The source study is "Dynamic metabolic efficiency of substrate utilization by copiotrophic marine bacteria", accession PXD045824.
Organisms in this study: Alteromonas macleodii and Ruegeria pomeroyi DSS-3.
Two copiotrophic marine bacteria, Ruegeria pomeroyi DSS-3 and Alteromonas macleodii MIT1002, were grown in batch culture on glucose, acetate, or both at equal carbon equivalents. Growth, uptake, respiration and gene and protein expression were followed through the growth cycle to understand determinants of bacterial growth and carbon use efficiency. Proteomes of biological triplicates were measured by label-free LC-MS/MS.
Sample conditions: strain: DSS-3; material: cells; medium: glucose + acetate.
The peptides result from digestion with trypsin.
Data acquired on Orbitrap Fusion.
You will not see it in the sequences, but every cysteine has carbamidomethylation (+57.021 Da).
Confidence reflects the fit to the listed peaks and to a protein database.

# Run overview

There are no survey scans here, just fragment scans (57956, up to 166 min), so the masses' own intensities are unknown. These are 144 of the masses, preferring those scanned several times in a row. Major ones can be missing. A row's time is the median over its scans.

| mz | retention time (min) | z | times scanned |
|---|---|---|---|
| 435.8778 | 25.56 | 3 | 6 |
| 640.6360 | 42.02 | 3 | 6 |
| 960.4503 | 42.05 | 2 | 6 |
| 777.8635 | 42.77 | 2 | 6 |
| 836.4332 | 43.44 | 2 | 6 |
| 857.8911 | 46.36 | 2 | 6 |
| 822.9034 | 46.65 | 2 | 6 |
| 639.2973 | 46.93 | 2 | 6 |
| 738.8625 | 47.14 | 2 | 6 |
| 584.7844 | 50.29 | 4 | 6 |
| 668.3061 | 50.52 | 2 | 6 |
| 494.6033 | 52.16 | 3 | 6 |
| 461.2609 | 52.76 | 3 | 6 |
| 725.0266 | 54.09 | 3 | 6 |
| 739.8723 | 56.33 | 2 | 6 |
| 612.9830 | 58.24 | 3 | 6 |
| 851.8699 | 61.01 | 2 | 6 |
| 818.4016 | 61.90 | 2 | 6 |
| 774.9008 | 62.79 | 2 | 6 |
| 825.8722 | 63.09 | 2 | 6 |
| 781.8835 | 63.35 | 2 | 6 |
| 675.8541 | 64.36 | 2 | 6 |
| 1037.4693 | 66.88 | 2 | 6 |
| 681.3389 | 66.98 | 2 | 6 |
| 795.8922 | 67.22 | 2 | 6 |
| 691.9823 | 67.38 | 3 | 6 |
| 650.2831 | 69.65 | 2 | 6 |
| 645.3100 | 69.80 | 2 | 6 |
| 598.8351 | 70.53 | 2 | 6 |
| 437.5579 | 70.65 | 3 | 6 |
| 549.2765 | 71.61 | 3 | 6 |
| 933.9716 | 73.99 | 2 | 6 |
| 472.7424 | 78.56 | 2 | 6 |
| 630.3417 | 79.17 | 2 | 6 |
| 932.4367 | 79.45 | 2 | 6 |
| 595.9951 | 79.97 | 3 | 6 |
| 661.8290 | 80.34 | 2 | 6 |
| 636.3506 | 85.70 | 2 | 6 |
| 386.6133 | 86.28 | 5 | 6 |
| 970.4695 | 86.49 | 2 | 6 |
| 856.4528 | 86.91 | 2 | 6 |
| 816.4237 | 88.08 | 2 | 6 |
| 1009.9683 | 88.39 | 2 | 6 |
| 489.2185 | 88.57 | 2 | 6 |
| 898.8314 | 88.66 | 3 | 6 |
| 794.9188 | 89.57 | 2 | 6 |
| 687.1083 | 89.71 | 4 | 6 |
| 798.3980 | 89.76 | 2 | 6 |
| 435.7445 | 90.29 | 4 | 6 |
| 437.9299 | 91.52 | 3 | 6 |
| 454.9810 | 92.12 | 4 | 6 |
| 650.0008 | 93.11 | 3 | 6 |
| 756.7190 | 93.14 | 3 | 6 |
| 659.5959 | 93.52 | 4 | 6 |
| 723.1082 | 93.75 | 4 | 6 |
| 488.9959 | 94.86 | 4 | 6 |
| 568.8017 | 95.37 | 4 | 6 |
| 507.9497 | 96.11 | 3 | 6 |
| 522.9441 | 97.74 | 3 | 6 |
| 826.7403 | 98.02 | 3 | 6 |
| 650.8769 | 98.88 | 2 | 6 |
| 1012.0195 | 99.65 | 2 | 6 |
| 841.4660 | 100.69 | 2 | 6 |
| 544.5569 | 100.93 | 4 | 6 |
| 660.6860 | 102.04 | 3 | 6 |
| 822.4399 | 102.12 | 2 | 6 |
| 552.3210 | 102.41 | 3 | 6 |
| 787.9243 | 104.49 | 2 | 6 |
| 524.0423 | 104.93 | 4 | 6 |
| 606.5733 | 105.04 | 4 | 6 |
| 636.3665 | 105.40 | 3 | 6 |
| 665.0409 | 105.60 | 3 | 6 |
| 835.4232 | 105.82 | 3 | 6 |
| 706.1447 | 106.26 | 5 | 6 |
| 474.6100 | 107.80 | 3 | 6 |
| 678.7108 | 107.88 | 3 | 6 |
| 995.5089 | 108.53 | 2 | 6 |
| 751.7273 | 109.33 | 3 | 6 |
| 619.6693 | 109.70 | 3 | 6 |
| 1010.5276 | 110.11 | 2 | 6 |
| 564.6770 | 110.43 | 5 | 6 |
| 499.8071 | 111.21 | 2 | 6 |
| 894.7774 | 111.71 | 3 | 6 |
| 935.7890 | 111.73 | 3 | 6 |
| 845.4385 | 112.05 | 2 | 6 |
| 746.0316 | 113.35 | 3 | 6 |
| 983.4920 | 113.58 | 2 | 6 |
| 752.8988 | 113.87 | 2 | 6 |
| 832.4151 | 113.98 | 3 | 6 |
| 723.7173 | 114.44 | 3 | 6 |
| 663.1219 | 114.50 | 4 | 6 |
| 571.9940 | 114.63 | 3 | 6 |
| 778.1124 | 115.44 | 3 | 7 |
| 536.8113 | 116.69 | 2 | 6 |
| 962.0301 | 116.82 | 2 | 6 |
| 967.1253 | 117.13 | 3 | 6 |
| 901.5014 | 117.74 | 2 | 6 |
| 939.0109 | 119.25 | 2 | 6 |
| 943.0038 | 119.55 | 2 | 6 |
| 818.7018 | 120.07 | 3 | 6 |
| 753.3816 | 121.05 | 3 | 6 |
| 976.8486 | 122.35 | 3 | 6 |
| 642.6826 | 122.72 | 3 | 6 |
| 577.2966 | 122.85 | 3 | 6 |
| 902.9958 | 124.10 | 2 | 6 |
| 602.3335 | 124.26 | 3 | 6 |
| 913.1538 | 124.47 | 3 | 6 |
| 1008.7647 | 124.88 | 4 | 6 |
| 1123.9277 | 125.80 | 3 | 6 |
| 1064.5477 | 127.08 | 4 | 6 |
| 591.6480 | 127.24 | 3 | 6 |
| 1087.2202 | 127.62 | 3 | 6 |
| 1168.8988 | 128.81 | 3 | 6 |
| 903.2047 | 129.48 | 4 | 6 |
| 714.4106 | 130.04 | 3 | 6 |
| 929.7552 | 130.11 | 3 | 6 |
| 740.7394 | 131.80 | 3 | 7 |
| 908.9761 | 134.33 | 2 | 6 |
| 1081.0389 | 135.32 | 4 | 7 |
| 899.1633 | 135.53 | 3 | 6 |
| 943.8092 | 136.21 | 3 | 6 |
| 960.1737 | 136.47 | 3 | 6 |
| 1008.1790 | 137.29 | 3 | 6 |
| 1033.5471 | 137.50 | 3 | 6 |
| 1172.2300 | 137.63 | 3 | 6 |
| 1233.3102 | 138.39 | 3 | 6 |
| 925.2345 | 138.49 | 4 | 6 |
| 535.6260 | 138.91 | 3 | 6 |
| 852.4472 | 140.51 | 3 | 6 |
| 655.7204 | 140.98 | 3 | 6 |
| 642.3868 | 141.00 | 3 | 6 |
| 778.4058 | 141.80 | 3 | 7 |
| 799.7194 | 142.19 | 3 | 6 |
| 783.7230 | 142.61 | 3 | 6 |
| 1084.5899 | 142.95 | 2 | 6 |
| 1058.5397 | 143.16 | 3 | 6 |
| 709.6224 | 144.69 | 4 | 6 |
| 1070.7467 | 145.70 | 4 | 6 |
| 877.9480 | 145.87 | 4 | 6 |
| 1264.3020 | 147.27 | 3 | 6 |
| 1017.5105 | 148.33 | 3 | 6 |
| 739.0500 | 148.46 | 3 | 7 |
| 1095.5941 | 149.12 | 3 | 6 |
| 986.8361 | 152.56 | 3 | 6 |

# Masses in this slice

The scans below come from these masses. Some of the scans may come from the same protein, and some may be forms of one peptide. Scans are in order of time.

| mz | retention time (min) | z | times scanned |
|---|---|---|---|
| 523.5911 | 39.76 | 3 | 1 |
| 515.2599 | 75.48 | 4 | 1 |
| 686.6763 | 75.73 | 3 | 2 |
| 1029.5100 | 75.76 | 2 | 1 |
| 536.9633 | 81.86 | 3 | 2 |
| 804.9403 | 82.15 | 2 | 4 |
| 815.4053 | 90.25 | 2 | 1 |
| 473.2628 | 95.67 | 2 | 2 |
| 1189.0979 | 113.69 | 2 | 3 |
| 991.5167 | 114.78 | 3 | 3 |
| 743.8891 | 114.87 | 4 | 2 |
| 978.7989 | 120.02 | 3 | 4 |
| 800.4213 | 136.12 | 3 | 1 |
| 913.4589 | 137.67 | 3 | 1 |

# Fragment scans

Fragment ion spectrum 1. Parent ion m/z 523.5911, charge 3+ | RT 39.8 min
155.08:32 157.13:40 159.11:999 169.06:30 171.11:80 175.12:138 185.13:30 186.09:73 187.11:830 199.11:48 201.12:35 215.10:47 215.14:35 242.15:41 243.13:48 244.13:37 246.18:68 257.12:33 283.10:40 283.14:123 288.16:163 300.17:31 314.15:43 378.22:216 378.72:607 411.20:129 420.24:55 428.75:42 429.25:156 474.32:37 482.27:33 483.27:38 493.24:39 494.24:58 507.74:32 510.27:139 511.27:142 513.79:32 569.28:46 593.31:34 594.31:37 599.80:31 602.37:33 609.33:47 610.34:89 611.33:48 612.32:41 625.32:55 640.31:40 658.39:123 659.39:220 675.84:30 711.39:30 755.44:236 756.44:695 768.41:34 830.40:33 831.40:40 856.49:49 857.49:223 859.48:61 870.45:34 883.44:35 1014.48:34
Matches:
* ANGGAALMDKAHQER [90%]
Source protein: TRAP dicarboxylate transporter, DctP subunit, putative (SPO1465, Q5LTE9)
Ions assigned: b2-NH3 at 169.06, y1 at 175.12, b2 at 186.09, b4-NH3 at 283.10, y8(2+) at 507.74, y4 at 569.28, y10(2+) at 599.80, y5 at 640.31, y6 at 768.41, y7 at 883.44, y8 at 1014.48

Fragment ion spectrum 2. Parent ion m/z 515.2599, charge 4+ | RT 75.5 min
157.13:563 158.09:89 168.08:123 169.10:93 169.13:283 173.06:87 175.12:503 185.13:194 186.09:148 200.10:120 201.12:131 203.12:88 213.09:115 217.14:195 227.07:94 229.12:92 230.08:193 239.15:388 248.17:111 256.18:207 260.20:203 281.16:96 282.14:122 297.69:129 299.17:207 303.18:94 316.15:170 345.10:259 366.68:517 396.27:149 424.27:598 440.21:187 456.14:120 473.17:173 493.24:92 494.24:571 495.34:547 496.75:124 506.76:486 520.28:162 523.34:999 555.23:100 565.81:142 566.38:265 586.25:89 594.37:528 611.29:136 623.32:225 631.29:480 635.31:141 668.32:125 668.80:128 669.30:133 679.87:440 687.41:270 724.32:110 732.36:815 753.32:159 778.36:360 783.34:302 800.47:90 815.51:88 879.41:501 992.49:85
Matches:
* VRPAVAQDGGDITFHGFDR [99%]
Source protein: NifU domain protein (SPO0382, Q5LXH0)
Ions assigned: y1-NH3 at 158.09, internal PA at 169.10, internal DG at 173.06, y1 at 175.12, internal AQ at 200.10, internal DI-CO at 201.12, internal DI at 229.12, internal DGG at 230.08, b2-NH3 at 239.15, b2 at 256.18, b6(2+) at 297.69, internal VAQ at 299.17, y5(2+) at 316.15, internal DGGD at 345.10, a4 at 396.27, b4 at 424.27, y7(2+) at 440.21, y4 at 494.24, a5 at 495.34, y8(2+) at 496.75, b5 at 523.34, a6 at 566.38, b6 at 594.37, y11(2+) at 611.29, y5 at 631.29, y12(2+) at 668.80, y12(2+) M+1 at 669.30, y13-NH3(2+) at 724.32, y6 at 778.36, y7 at 879.41, y8 at 992.49

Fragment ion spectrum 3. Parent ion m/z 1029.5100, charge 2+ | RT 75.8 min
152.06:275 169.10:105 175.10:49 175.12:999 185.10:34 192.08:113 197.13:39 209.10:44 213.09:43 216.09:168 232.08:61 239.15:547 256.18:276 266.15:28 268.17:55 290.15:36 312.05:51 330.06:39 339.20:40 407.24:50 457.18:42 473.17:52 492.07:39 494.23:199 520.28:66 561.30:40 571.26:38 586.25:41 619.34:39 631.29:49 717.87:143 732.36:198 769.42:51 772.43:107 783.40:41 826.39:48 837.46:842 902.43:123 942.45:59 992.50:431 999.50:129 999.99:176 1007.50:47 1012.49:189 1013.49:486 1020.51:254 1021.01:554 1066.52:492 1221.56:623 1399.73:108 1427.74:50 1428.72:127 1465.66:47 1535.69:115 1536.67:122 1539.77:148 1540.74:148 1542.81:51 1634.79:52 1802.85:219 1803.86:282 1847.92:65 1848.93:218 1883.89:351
The same neutral mass as scan 2, in a different charge state and at about the same time. Shared peaks include scan 2's b2, y1, y4, y5 and y8.
Matches:
* VRPAVAQDGGDITFHGFDR [90%]
Source protein: NifU domain protein (SPO0382, Q5LXH0)
Ions assigned: internal PA at 169.10, y1 at 175.12, b2-NH3 at 239.15, b2 at 256.18, internal PAV at 268.17, y2 at 290.15, internal PAVA at 339.20, b4-NH3 at 407.24, y4 at 494.23, y5 at 631.29, b8 at 837.46, b18(2+) at 942.45, y8 at 992.50, precursor-H2O(2+) at 1020.51, precursor-NH3(2+) at 1021.01, b11 at 1066.52, y11 at 1221.56, a14 at 1399.73, b14 at 1427.74, y14 at 1535.69, y17 at 1802.85, y17 M+1 at 1803.86, b18 at 1883.89

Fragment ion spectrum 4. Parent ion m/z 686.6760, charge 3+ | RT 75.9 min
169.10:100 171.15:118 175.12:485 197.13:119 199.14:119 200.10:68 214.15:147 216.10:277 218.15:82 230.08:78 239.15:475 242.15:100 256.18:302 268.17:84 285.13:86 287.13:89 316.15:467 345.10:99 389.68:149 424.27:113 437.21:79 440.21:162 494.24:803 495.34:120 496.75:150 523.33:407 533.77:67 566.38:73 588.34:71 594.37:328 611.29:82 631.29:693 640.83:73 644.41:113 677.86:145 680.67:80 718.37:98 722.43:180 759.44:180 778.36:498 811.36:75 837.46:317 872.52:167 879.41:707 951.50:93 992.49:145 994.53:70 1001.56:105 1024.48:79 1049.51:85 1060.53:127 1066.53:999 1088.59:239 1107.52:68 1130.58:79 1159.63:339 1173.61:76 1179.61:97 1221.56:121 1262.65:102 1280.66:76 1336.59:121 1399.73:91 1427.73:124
The same neutral mass as scan 3, in a different charge state and at about the same time. Shared peaks include scan 3's b8, b11, b14, y1, y4, y5, y8 and y11.
Matches:
* VRPAVAQDGGDITFHGFDR [99%]
Source protein: NifU domain protein (SPO0382, Q5LXH0)
Ions assigned: internal PA at 169.10, y1 at 175.12, internal AQ at 200.10, internal DGG at 230.08, b2-NH3 at 239.15, internal AVA at 242.15, b2 at 256.18, internal PAV at 268.17, internal FH at 285.13, y5(2+) at 316.15, internal DGGD at 345.10, y6(2+) at 389.68, b4 at 424.27, y3 at 437.21, y7(2+) at 440.21, y4 at 494.24, a5 at 495.34, y8(2+) at 496.75, b5 at 523.33, b11(2+) at 533.77, a6 at 566.38, b6 at 594.37, y11(2+) at 611.29, y5 at 631.29, b13(2+) at 640.83, precursor-H2O(3+) at 680.67, b7 at 722.43, y6 at 778.36, b8 at 837.46, y7 at 879.41, b10 at 951.50, y8 at 992.49, b11-NH3 at 1049.51, b11 at 1066.53, y9 at 1107.52, b12 at 1179.61, y11 at 1221.56, b13-H2O at 1262.65, b13 at 1280.66, y12 at 1336.59, a14 at 1399.73, b14 at 1427.73

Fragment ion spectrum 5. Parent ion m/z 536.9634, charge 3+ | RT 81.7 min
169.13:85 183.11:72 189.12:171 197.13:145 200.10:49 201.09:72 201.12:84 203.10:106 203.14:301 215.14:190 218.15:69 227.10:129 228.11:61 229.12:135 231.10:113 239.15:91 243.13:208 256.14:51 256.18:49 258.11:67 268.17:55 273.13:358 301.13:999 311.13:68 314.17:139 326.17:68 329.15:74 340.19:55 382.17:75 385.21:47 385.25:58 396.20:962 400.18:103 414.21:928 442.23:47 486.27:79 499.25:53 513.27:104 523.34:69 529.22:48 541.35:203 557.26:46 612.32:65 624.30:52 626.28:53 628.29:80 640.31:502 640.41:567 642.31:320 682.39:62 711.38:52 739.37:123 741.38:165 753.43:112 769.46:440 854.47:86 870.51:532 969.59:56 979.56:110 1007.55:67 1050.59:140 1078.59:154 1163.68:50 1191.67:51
Matches:
* HYIPEVTEVRPVAV [99%]
Source protein: NifU domain protein (SPO0382, Q5LXH0)
Ions assigned: internal PV-CO at 169.13, internal VT-H2O at 183.11, y2 at 189.12, internal PV at 197.13, internal VT at 201.12, internal TE-CO at 203.10, internal PE at 227.10, internal EV at 229.12, internal TE at 231.10, b4(2+) at 256.14, internal VR at 256.18, internal PVA at 268.17, a2 at 273.13, b2 at 301.13, internal PEV at 326.17, internal IPE at 340.19, y4 at 385.25, b3-H2O at 396.20, b3 at 414.21, y5 at 541.35, b5 at 640.31, y6 at 640.41, b6 at 739.37, y7 at 769.46, y8 at 870.51
Probably co-isolated: LEAAGAEVELA (2+, m/z 536.78): y2 at 203.14, b2 at 243.13, b3 at 314.17, b4 at 385.21, b5 at 442.23, b6 at 513.27, b7 at 642.31, b8 at 741.38

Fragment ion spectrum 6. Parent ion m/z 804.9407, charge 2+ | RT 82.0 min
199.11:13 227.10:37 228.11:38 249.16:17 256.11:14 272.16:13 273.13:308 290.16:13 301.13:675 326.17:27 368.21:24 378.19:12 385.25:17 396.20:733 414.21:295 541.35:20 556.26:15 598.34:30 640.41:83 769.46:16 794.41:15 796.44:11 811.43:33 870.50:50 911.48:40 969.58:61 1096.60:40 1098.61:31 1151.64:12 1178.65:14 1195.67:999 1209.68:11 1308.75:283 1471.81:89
The same neutral mass as scan 5, at another charge and at about the same time. The peaks in common include that scan's b2, b3, y4, y5, y6, y7 and y8.
Matches:
* HYIPEVTEVRPVAV [99%]
Source protein: NifU domain protein (SPO0382, Q5LXH0)
Ions assigned: internal PE-CO at 199.11, internal PE at 227.10, a2 at 273.13, b2 at 301.13, internal PEV at 326.17, y4 at 385.25, b3-H2O at 396.20, b3 at 414.21, y5 at 541.35, internal PEVTE at 556.26, y11(2+) at 598.34, y6 at 640.41, y7 at 769.46, y8 at 870.50, y9 at 969.58, y10 at 1098.61, y11-NH3 at 1178.65, y11 at 1195.67, y12 at 1308.75, y13 at 1471.81

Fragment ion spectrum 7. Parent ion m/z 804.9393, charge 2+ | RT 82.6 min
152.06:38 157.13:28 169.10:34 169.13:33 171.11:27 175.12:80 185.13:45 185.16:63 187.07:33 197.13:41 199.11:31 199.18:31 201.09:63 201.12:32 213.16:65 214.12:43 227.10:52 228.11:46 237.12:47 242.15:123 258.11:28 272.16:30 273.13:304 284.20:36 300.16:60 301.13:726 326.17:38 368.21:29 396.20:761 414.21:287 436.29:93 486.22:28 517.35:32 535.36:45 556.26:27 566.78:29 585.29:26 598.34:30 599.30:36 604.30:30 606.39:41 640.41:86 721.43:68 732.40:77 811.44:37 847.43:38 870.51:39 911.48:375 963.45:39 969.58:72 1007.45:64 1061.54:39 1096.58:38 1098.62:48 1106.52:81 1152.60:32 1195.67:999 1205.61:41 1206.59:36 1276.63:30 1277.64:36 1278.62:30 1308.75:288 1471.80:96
The same precursor as scan 6. Recurring here: scan 6's b3, y6, y8, y9, y10, y11, y11(2+) and y12.
Matches:
* HYIPEVTEVRPVAV [99%]
Source protein: NifU domain protein (SPO0382, Q5LXH0)
Ions assigned: internal PV-CO at 169.13, y2-H2O at 171.11, internal PV at 197.13, internal PE-CO at 199.11, internal VT at 201.12, internal PE at 227.10, a2 at 273.13, b2 at 301.13, internal PEV at 326.17, b3-H2O at 396.20, b3 at 414.21, internal PEVTE at 556.26, y11(2+) at 598.34, y6 at 640.41, y8 at 870.51, y9 at 969.58, y10 at 1098.62, y11 at 1195.67, y12 at 1308.75
Probably co-isolated: GALLESVHMGHAVVCDSSGQVVR (3+, m/z 803.40): y1 at 175.12, b3 at 242.15, y7 at 732.40, y8 at 847.43, y9 at 1007.45, y12 at 1276.63

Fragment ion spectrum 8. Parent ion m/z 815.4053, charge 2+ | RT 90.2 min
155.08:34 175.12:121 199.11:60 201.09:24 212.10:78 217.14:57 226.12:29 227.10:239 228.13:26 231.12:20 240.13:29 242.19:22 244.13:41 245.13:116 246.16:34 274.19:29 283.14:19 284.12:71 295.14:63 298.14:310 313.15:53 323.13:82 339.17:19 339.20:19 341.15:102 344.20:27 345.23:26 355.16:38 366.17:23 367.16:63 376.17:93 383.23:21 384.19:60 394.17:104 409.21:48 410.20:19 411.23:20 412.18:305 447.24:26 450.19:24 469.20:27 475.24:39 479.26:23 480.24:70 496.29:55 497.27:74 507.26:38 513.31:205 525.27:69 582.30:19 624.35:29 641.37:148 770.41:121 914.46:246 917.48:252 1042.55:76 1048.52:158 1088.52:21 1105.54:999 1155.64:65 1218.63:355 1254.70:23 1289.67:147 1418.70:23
Matches:
* GGPEAIGMFEQPAAVR [99%]
Source protein: TRAP dicarboxylate transporter, DctP subunit, putative (SPO1465, Q5LTE9)
Ions assigned: internal GP at 155.08, y1 at 175.12, internal PE-CO at 199.11, internal EA at 201.09, b3 at 212.10, internal QP at 226.12, internal PE at 227.10, internal PAA at 240.13, y2 at 274.19, internal GPE at 284.12, internal PEA at 298.14, a4 at 313.15, b4-H2O at 323.13, internal PAAV at 339.20, b4 at 341.15, y3 at 345.23, internal EQP at 355.16, a5 at 384.19, b5-H2O at 394.17, internal PEAI at 411.23, b5 at 412.18, y5-NH3 at 496.29, a6 at 497.27, b6-H2O at 507.26, y5 at 513.31, b6 at 525.27, y6-NH3 at 624.35, y6 at 641.37, y7 at 770.41, y8 at 917.48, y9 at 1048.52, y10-NH3 at 1088.52, y10 at 1105.54, y11 at 1218.63, y12 at 1289.67, y13 at 1418.70

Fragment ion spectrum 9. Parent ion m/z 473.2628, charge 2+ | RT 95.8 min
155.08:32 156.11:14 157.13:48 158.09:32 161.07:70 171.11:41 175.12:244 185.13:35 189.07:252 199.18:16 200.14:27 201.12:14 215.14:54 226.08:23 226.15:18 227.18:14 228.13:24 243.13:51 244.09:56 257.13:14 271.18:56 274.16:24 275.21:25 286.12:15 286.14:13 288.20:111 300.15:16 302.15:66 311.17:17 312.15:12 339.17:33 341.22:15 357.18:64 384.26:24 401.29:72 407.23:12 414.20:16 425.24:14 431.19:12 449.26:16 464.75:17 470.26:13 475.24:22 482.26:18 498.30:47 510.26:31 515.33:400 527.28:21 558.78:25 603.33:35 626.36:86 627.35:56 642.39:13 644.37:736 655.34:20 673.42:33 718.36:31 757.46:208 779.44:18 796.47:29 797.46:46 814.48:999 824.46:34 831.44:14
Matches:
* MGIENLLR [99%]
Source protein: NifU domain protein (SPO0382, Q5LXH0)
Ions assigned: y1-NH3 at 158.09, a2 at 161.07, internal GI at 171.11, y1 at 175.12, b2 at 189.07, internal LL-CO at 199.18, internal NL-CO at 200.14, internal IE-CO at 215.14, internal EN-H2O at 226.08, internal LL at 227.18, internal NL at 228.13, internal IE at 243.13, internal EN at 244.09, y2-NH3 at 271.18, a3 at 274.16, y2 at 288.20, internal GIE at 300.15, b3 at 302.15, internal IEN-H2O at 339.17, internal NLL at 341.22, internal IEN at 357.18, y3-NH3 at 384.26, y3 at 401.29, internal GIEN at 414.20, b4 at 431.19, precursor-NH3(2+) at 464.75, internal IENL at 470.26, y4-NH3 at 498.30, y4 at 515.33, y5-H2O at 626.36, y5 at 644.37, y6 at 757.46, y7-H2O at 796.47, y7-NH3 at 797.46, y7 at 814.48

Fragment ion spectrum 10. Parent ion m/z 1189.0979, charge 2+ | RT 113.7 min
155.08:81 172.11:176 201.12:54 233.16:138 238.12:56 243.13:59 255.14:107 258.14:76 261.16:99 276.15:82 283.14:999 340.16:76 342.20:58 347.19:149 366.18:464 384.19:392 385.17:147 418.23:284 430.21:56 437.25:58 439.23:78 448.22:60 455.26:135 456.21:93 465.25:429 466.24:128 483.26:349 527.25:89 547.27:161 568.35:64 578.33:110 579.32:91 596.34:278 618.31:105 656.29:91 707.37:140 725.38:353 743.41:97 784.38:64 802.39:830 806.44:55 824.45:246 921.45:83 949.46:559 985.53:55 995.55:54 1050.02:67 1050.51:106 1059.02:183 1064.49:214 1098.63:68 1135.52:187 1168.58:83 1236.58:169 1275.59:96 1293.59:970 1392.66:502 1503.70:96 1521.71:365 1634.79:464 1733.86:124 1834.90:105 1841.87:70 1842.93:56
Matches:
* FLPGQTVLEVGTADFPSAEAAEK [99%]
Source protein: NifU domain protein (SPO0382, Q5LXH0)
Ions assigned: internal PG at 155.08, internal TV at 201.12, a2 at 233.16, internal LE at 243.13, y2-H2O at 258.14, b2 at 261.16, y2 at 276.15, internal PGQ at 283.14, internal VLE at 342.20, y3 at 347.19, internal PGQT at 384.19, internal PSAE at 385.17, y4 at 418.23, internal PSAEA at 456.21, internal PGQTV at 483.26, internal PSAEAA at 527.25, y5 at 547.27, internal PGQTVL at 596.34, y6 at 618.31, b7 at 743.41, y8-H2O at 784.38, y8 at 802.39, y9 at 949.46, b9 at 985.53, y21-H2O(2+) at 1050.02, y21-NH3(2+) at 1050.51, y21(2+) at 1059.02, y10 at 1064.49, y11 at 1135.52, y12 at 1236.58, y13-H2O at 1275.59, y13 at 1293.59, y14 at 1392.66, y15-H2O at 1503.70, y15 at 1521.71, y16 at 1634.79, y17 at 1733.86, y18 at 1834.90

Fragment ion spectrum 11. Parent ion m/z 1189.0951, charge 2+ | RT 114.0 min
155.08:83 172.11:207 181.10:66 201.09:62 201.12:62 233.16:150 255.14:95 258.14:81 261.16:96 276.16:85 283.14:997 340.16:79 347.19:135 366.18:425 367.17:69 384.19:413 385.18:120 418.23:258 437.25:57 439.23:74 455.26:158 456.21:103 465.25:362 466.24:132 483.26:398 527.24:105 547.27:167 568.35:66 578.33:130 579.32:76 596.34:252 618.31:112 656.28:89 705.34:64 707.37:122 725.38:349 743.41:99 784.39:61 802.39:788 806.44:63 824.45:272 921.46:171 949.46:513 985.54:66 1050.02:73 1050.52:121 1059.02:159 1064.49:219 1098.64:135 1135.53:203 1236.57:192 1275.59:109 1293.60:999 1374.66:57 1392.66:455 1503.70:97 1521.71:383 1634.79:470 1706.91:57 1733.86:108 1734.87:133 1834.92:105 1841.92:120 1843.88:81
Same precursor as scan 10 and at about the same time. Shared peaks include that scan's y12, y13, y14, y15, y16, y17, y18 and y21(2+).
Matches:
* FLPGQTVLEVGTADFPSAEAAEK [99%]
Source protein: NifU domain protein (SPO0382, Q5LXH0)
Ions assigned: internal PG at 155.08, internal AE at 201.09, internal TV at 201.12, a2 at 233.16, y2-H2O at 258.14, b2 at 261.16, y2 at 276.16, internal PGQ at 283.14, y3 at 347.19, internal PGQT at 384.19, y4 at 418.23, internal PSAEA at 456.21, internal PGQTV at 483.26, internal PSAEAA at 527.24, y5 at 547.27, internal PGQTVL at 596.34, y6 at 618.31, y7 at 705.34, b7 at 743.41, y8-H2O at 784.39, y8 at 802.39, y9 at 949.46, b9 at 985.54, y21-H2O(2+) at 1050.02, y21-NH3(2+) at 1050.52, y21(2+) at 1059.02, y10 at 1064.49, y11 at 1135.53, y12 at 1236.57, y13-H2O at 1275.59, y13 at 1293.60, y14-H2O at 1374.66, y14 at 1392.66, y15-H2O at 1503.70, y15 at 1521.71, y16 at 1634.79, y17 at 1733.86, y17 M+1 at 1734.87, y18 at 1834.92

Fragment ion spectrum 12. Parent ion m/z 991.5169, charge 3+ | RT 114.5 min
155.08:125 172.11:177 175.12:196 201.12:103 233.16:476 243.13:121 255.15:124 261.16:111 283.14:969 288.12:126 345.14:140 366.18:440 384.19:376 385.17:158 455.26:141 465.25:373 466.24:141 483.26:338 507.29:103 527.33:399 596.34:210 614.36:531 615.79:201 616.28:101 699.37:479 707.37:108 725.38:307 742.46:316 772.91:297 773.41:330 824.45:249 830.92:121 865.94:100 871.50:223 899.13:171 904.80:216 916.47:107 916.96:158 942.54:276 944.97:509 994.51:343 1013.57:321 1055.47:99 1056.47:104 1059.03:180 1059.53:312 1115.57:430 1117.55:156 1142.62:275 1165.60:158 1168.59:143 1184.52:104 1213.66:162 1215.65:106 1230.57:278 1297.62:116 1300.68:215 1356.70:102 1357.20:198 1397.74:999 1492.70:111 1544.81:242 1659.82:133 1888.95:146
Compared with scan 10, this peptide measures about 595.35 Da heavier. Recurring here: that scan's b2. Shifted by that mass: that scan's y2 to 871.50 (y8 here), y3 to 942.54 (y9 here), y4 to 1013.57 (y10 here), y5 to 1142.62 (y11 here), y6 to 1213.66 (y12 here).
Matches:
* FLPGQTVLEVGTADFPSAEAAEKSPLAAR [99%]
Source protein: NifU domain protein (SPO0382, Q5LXH0)
Ions assigned: internal PG at 155.08, y1 at 175.12, internal TV at 201.12, a2 at 233.16, internal LE at 243.13, b2 at 261.16, internal PGQ at 283.14, internal TAD at 288.12, internal GTAD at 345.14, internal PGQT at 384.19, internal PSAE at 385.17, internal PGQTV at 483.26, y10(2+) at 507.29, y5 at 527.33, internal PGQTVL at 596.34, y6 at 614.36, y14(2+) at 699.37, y7 at 742.46, y15(2+) at 772.91, y15(2+) M+1 at 773.41, y17(2+) at 865.94, y8 at 871.50, y27(3+) at 904.80, y18(2+) at 916.47, y18(2+) M+1 at 916.96, y9 at 942.54, y19(2+) at 944.97, y20(2+) at 994.51, y10 at 1013.57, y21(2+) at 1059.03, y21(2+) M+1 at 1059.53, y22(2+) at 1115.57, y11 at 1142.62, y12 at 1213.66, y13 at 1300.68, y27(2+) at 1356.70, y27(2+) M+1 at 1357.20, y14 at 1397.74, y15 at 1544.81, y16 at 1659.82, y19 at 1888.95

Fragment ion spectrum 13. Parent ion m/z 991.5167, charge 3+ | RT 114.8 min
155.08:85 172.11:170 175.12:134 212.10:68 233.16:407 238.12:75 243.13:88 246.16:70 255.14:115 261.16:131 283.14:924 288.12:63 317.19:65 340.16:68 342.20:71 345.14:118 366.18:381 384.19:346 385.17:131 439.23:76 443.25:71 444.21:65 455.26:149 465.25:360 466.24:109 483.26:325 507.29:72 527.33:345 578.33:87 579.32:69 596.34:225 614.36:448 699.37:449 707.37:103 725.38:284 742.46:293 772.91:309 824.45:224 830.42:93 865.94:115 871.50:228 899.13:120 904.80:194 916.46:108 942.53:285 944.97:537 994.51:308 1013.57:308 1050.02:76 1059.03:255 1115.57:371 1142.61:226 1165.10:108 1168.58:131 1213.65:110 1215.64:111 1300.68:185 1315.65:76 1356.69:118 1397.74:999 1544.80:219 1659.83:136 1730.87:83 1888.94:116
The same precursor as scan 12 and at about the same time. The peaks in common include that scan's y18(2+), y19, y19(2+), y20(2+), y21(2+), y22(2+), y27(2+) and y27(3+).
Matches:
* FLPGQTVLEVGTADFPSAEAAEKSPLAAR [99%]
Source protein: NifU domain protein (SPO0382, Q5LXH0)
Ions assigned: internal PG at 155.08, y1 at 175.12, a2 at 233.16, internal LE at 243.13, y2 at 246.16, b2 at 261.16, internal PGQ at 283.14, internal TAD at 288.12, y3 at 317.19, internal VLE at 342.20, internal GTAD at 345.14, internal PGQT at 384.19, internal PSAE at 385.17, internal TVLE at 443.25, internal PGQTV at 483.26, y10(2+) at 507.29, y5 at 527.33, internal PGQTVL at 596.34, y6 at 614.36, y14(2+) at 699.37, y7 at 742.46, y15(2+) at 772.91, y16(2+) at 830.42, y17(2+) at 865.94, y8 at 871.50, y27(3+) at 904.80, y18(2+) at 916.46, y9 at 942.53, y19(2+) at 944.97, y20(2+) at 994.51, y10 at 1013.57, y21-H2O(2+) at 1050.02, y21(2+) at 1059.03, y22(2+) at 1115.57, y11 at 1142.61, y23(2+) at 1165.10, y12 at 1213.65, y13 at 1300.68, y27(2+) at 1356.69, y14 at 1397.74, y15 at 1544.80, y16 at 1659.83, y17 at 1730.87, y19 at 1888.94

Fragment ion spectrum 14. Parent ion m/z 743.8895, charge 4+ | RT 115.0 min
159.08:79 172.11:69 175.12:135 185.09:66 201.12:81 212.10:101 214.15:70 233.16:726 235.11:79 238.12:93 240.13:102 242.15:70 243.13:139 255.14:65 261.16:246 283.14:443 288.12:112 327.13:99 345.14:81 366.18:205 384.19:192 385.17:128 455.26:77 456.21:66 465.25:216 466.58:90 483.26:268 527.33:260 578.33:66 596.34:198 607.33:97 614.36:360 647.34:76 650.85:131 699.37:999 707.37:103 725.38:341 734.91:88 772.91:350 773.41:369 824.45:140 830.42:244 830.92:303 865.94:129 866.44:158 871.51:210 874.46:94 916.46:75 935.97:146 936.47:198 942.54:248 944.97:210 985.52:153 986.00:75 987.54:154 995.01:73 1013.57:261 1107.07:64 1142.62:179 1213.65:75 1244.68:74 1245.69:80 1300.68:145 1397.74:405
The same neutral mass as scan 12, at another charge and at about the same time. Recurring here: scan 12's y12, y13, y14, y14(2+), y15(2+), y17(2+), y18(2+) and y19(2+).
Matches:
* FLPGQTVLEVGTADFPSAEAAEKSPLAAR [99%]
Source protein: NifU domain protein (SPO0382, Q5LXH0)
Ions assigned: internal GT at 159.08, y1 at 175.12, internal PS at 185.09, internal TV at 201.12, a2 at 233.16, internal LE at 243.13, b2 at 261.16, internal PGQ at 283.14, internal TAD at 288.12, internal GTAD at 345.14, internal PGQT at 384.19, internal PSAE at 385.17, internal PSAEA at 456.21, y14(3+) at 466.58, internal PGQTV at 483.26, y5 at 527.33, internal PGQTVL at 596.34, y12(2+) at 607.33, y6 at 614.36, y13(2+) at 650.85, y14(2+) at 699.37, y15(2+) at 772.91, y15(2+) M+1 at 773.41, y16(2+) at 830.42, y16(2+) M+1 at 830.92, y17(2+) at 865.94, y17(2+) M+1 at 866.44, y8 at 871.51, y18(2+) at 916.46, y19-H2O(2+) at 935.97, y19-NH3(2+) at 936.47, y9 at 942.54, y19(2+) at 944.97, y20-NH3(2+) at 986.00, y10 at 1013.57, y22-NH3(2+) at 1107.07, y11 at 1142.62, y12 at 1213.65, y13 at 1300.68, y14 at 1397.74

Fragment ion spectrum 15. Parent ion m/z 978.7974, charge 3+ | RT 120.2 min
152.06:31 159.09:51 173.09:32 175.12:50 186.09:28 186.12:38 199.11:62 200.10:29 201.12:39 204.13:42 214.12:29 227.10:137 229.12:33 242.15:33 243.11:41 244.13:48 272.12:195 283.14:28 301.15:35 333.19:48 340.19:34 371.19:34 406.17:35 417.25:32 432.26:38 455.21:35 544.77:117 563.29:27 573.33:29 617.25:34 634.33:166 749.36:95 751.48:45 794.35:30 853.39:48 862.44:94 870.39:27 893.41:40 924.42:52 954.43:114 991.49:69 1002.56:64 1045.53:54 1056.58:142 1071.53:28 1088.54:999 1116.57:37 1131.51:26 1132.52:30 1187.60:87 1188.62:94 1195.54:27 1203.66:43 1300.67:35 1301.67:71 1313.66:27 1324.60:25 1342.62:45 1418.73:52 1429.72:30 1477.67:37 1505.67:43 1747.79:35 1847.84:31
Matches:
* DGVVDMVHTPGSFYGANVPEIDAMVASR [99%]
Source protein: TRAP dicarboxylate transporter, DctP subunit, putative (SPO1465, Q5LTE9)
Ions assigned: y1 at 175.12, internal AN at 186.09, internal NV-CO at 186.12, internal TP at 199.11, internal ID-CO at 201.12, internal NV at 214.12, internal PE at 227.10, internal ID at 229.12, internal GAN at 243.11, a3 at 244.13, b3 at 272.12, y3 at 333.19, internal PEI at 340.19, b4 at 371.19, internal YGAN at 406.17, y4 at 432.26, internal PEID at 455.21, y10(2+) at 544.77, y5 at 563.29, y6 at 634.33, y7 at 749.36, b8 at 853.39, y8 at 862.44, b9 at 954.43, y9 at 991.49, y10-NH3 at 1071.53, y10 at 1088.54, y11 at 1187.60, b12 at 1195.54, y12 at 1301.67, b13-H2O at 1324.60, b13 at 1342.62, y14 at 1429.72, a14 at 1477.67, b14 at 1505.67, b17 at 1747.79

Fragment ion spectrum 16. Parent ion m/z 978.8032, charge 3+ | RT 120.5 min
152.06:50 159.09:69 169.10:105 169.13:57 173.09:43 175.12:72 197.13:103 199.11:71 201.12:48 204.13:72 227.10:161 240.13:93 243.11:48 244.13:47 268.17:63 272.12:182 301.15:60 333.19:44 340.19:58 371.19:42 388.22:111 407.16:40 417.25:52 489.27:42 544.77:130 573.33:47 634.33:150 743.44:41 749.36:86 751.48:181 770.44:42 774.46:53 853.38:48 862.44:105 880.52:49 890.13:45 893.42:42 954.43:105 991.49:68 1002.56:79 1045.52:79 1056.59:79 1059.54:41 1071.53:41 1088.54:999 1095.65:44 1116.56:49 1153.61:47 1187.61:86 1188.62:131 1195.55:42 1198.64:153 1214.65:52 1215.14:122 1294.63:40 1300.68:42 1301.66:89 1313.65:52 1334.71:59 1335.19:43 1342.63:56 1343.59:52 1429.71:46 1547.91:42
Same precursor as scan 15 and at about the same time. Recurring here: scan 15's y7, y8, y9, y10, y10(2+), y11, y12 and y14.
Matches:
* DGVVDMVHTPGSFYGANVPEIDAMVASR [90%]
Source protein: TRAP dicarboxylate transporter, DctP subunit, putative (SPO1465, Q5LTE9)
Ions assigned: internal VP-CO at 169.13, y1 at 175.12, internal VP at 197.13, internal TP at 199.11, internal PE at 227.10, internal GAN at 243.11, a3 at 244.13, b3 at 272.12, y3 at 333.19, internal PEI at 340.19, b4 at 371.19, y10(2+) at 544.77, y6 at 634.33, y7 at 749.36, b8 at 853.38, y8 at 862.44, b9 at 954.43, y9 at 991.49, y10 at 1088.54, y11 at 1187.61, b12 at 1195.55, y12 at 1301.66, y14 at 1429.71

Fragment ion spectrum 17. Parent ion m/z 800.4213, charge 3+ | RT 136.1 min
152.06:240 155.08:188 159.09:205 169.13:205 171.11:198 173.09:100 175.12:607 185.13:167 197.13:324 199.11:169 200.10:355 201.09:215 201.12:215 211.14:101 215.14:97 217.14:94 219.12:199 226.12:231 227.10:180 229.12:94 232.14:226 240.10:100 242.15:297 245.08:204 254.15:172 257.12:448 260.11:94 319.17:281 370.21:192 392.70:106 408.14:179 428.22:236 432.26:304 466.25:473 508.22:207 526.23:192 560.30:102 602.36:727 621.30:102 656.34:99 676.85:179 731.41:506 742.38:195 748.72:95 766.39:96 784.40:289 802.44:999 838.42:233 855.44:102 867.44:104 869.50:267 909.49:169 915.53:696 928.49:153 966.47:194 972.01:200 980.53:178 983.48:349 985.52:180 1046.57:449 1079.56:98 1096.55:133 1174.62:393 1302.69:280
Matches:
* QGAQGTLQAQIQQMIAEGILSGR picked at isotope +1 [99%]
Source protein: Taurine transcriptional regulator (tauR, Q5LMK1)
Ions assigned: internal GI at 171.11, internal AE-CO at 173.09, y1 at 175.12, internal IA at 185.13, internal TL-H2O at 197.13, internal AQ at 200.10, internal AE at 201.09, internal LS at 201.12, internal TL at 215.14, y2 at 232.14, b3-NH3 at 240.10, internal LQ at 242.15, b3 at 257.12, internal QM at 260.11, y3 at 319.17, internal QIQ at 370.21, y4 at 432.26, b6-NH3 at 526.23, y6 at 602.36, b7 at 656.34, y7 at 731.41, b8-H2O at 766.39, b8 at 784.40, y8 at 802.44, b9-NH3 at 838.42, b9 at 855.44, y9 at 915.53, y17(2+) at 928.49, b10-NH3 at 966.47, b10 at 983.48, y10 at 1046.57, b11-NH3 at 1079.56, y11 at 1174.62, y12 at 1302.69

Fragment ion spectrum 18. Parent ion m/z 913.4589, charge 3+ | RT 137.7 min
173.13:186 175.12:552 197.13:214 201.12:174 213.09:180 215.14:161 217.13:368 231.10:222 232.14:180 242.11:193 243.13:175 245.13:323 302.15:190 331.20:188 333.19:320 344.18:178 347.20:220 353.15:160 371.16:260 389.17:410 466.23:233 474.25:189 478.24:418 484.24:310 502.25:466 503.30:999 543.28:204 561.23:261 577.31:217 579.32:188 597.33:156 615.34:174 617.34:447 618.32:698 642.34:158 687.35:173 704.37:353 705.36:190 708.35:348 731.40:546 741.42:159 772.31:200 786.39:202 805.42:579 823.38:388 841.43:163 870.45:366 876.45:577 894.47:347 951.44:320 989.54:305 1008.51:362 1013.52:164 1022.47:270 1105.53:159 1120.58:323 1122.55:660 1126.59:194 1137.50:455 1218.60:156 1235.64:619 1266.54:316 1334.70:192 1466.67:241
Matches:
* ASTEILPFSNDQTVLNNYIDGLTGR [99%]
Source protein: Putative Flp pilus-assembly TadG-like N-terminal domain-containing protein (SPO1742, Q5LSM5)
Ions assigned: internal TV-CO at 173.13, y1 at 175.12, internal LT-H2O at 197.13, internal TV at 201.12, internal TE-H2O at 213.09, internal LT at 215.14, internal PF-CO at 217.13, internal TE at 231.10, y2 at 232.14, b3-H2O at 242.11, internal EI at 243.13, internal PF at 245.13, y3 at 333.19, internal TEI at 344.18, b4-H2O at 371.16, b4 at 389.17, a5 at 474.25, b5-H2O at 484.24, b5 at 502.25, y5 at 503.30, internal PFSND at 561.23, b6-H2O at 597.33, b6 at 615.34, y6 at 618.32, y7 at 731.40, y8-H2O at 876.45, y8 at 894.47, y9 at 1008.51, y10-NH3 at 1105.53, y10 at 1122.55, y11-NH3 at 1218.60, y11 at 1235.64, y12 at 1334.70
Probably co-isolated: VKDDGILEPFGVSLEDAQDMVMTAR (3+, m/z 912.78): y3 at 347.20, y4 at 478.24, y5 at 577.31, y6 at 708.35, b7 at 741.42, y7 at 823.38, b8 at 870.45, y8 at 951.44, y9 at 1022.47, y10 at 1137.50, y11 at 1266.54, y13 at 1466.67

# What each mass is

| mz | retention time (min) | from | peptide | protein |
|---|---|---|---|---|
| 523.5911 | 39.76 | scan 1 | ANGGAALMDKAHQER | TRAP dicarboxylate transporter, DctP subunit, putative (Q5LTE9) |
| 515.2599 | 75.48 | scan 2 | VRPAVAQDGGDITFHGFDR | NifU domain protein (Q5LXH0) |
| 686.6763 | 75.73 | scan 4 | VRPAVAQDGGDITFHGFDR | NifU domain protein (Q5LXH0) |
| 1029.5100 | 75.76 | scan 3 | VRPAVAQDGGDITFHGFDR | NifU domain protein (Q5LXH0) |
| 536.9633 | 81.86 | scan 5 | HYIPEVTEVRPVAV | NifU domain protein (Q5LXH0) |
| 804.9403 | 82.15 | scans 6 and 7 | HYIPEVTEVRPVAV | NifU domain protein (Q5LXH0) |
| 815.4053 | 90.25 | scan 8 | GGPEAIGMFEQPAAVR | TRAP dicarboxylate transporter, DctP subunit, putative (Q5LTE9) |
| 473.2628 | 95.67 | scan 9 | MGIENLLR | NifU domain protein (Q5LXH0) |
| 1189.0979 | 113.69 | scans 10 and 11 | FLPGQTVLEVGTADFPSAEAAEK | NifU domain protein (Q5LXH0) |
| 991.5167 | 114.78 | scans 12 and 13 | FLPGQTVLEVGTADFPSAEAAEKSPLAAR | NifU domain protein (Q5LXH0) |
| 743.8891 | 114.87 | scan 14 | FLPGQTVLEVGTADFPSAEAAEKSPLAAR | NifU domain protein (Q5LXH0) |
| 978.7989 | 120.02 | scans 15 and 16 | DGVVDMVHTPGSFYGANVPEIDAMVASR | TRAP dicarboxylate transporter, DctP subunit, putative (Q5LTE9) |
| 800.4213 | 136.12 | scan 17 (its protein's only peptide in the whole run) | QGAQGTLQAQIQQMIAEGILSGR picked at isotope +1 | tauR (rests on one peptide) |
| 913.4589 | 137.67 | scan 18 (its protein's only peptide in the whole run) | ASTEILPFSNDQTVLNNYIDGLTGR | Putative Flp pilus-assembly TadG-like N-terminal domain-containing protein (Q5LSM5) (rests on one peptide) |

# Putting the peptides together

- Scans 1, 8, 15 and 16: 3 peptides of TRAP dicarboxylate transporter, DctP subunit, putative (SPO1465, Q5LTE9). These scans cover residues 72-115 and 123-137 of its 342 residues.
- Scans 2, 3, 4, 5, 6, 7, 9, 10, 11, 12, 13 and 14: 5 peptides of NifU domain protein (SPO0382, Q5LXH0). These scans cover residues 16-44, 125-143 and 166-187 of its 187 residues.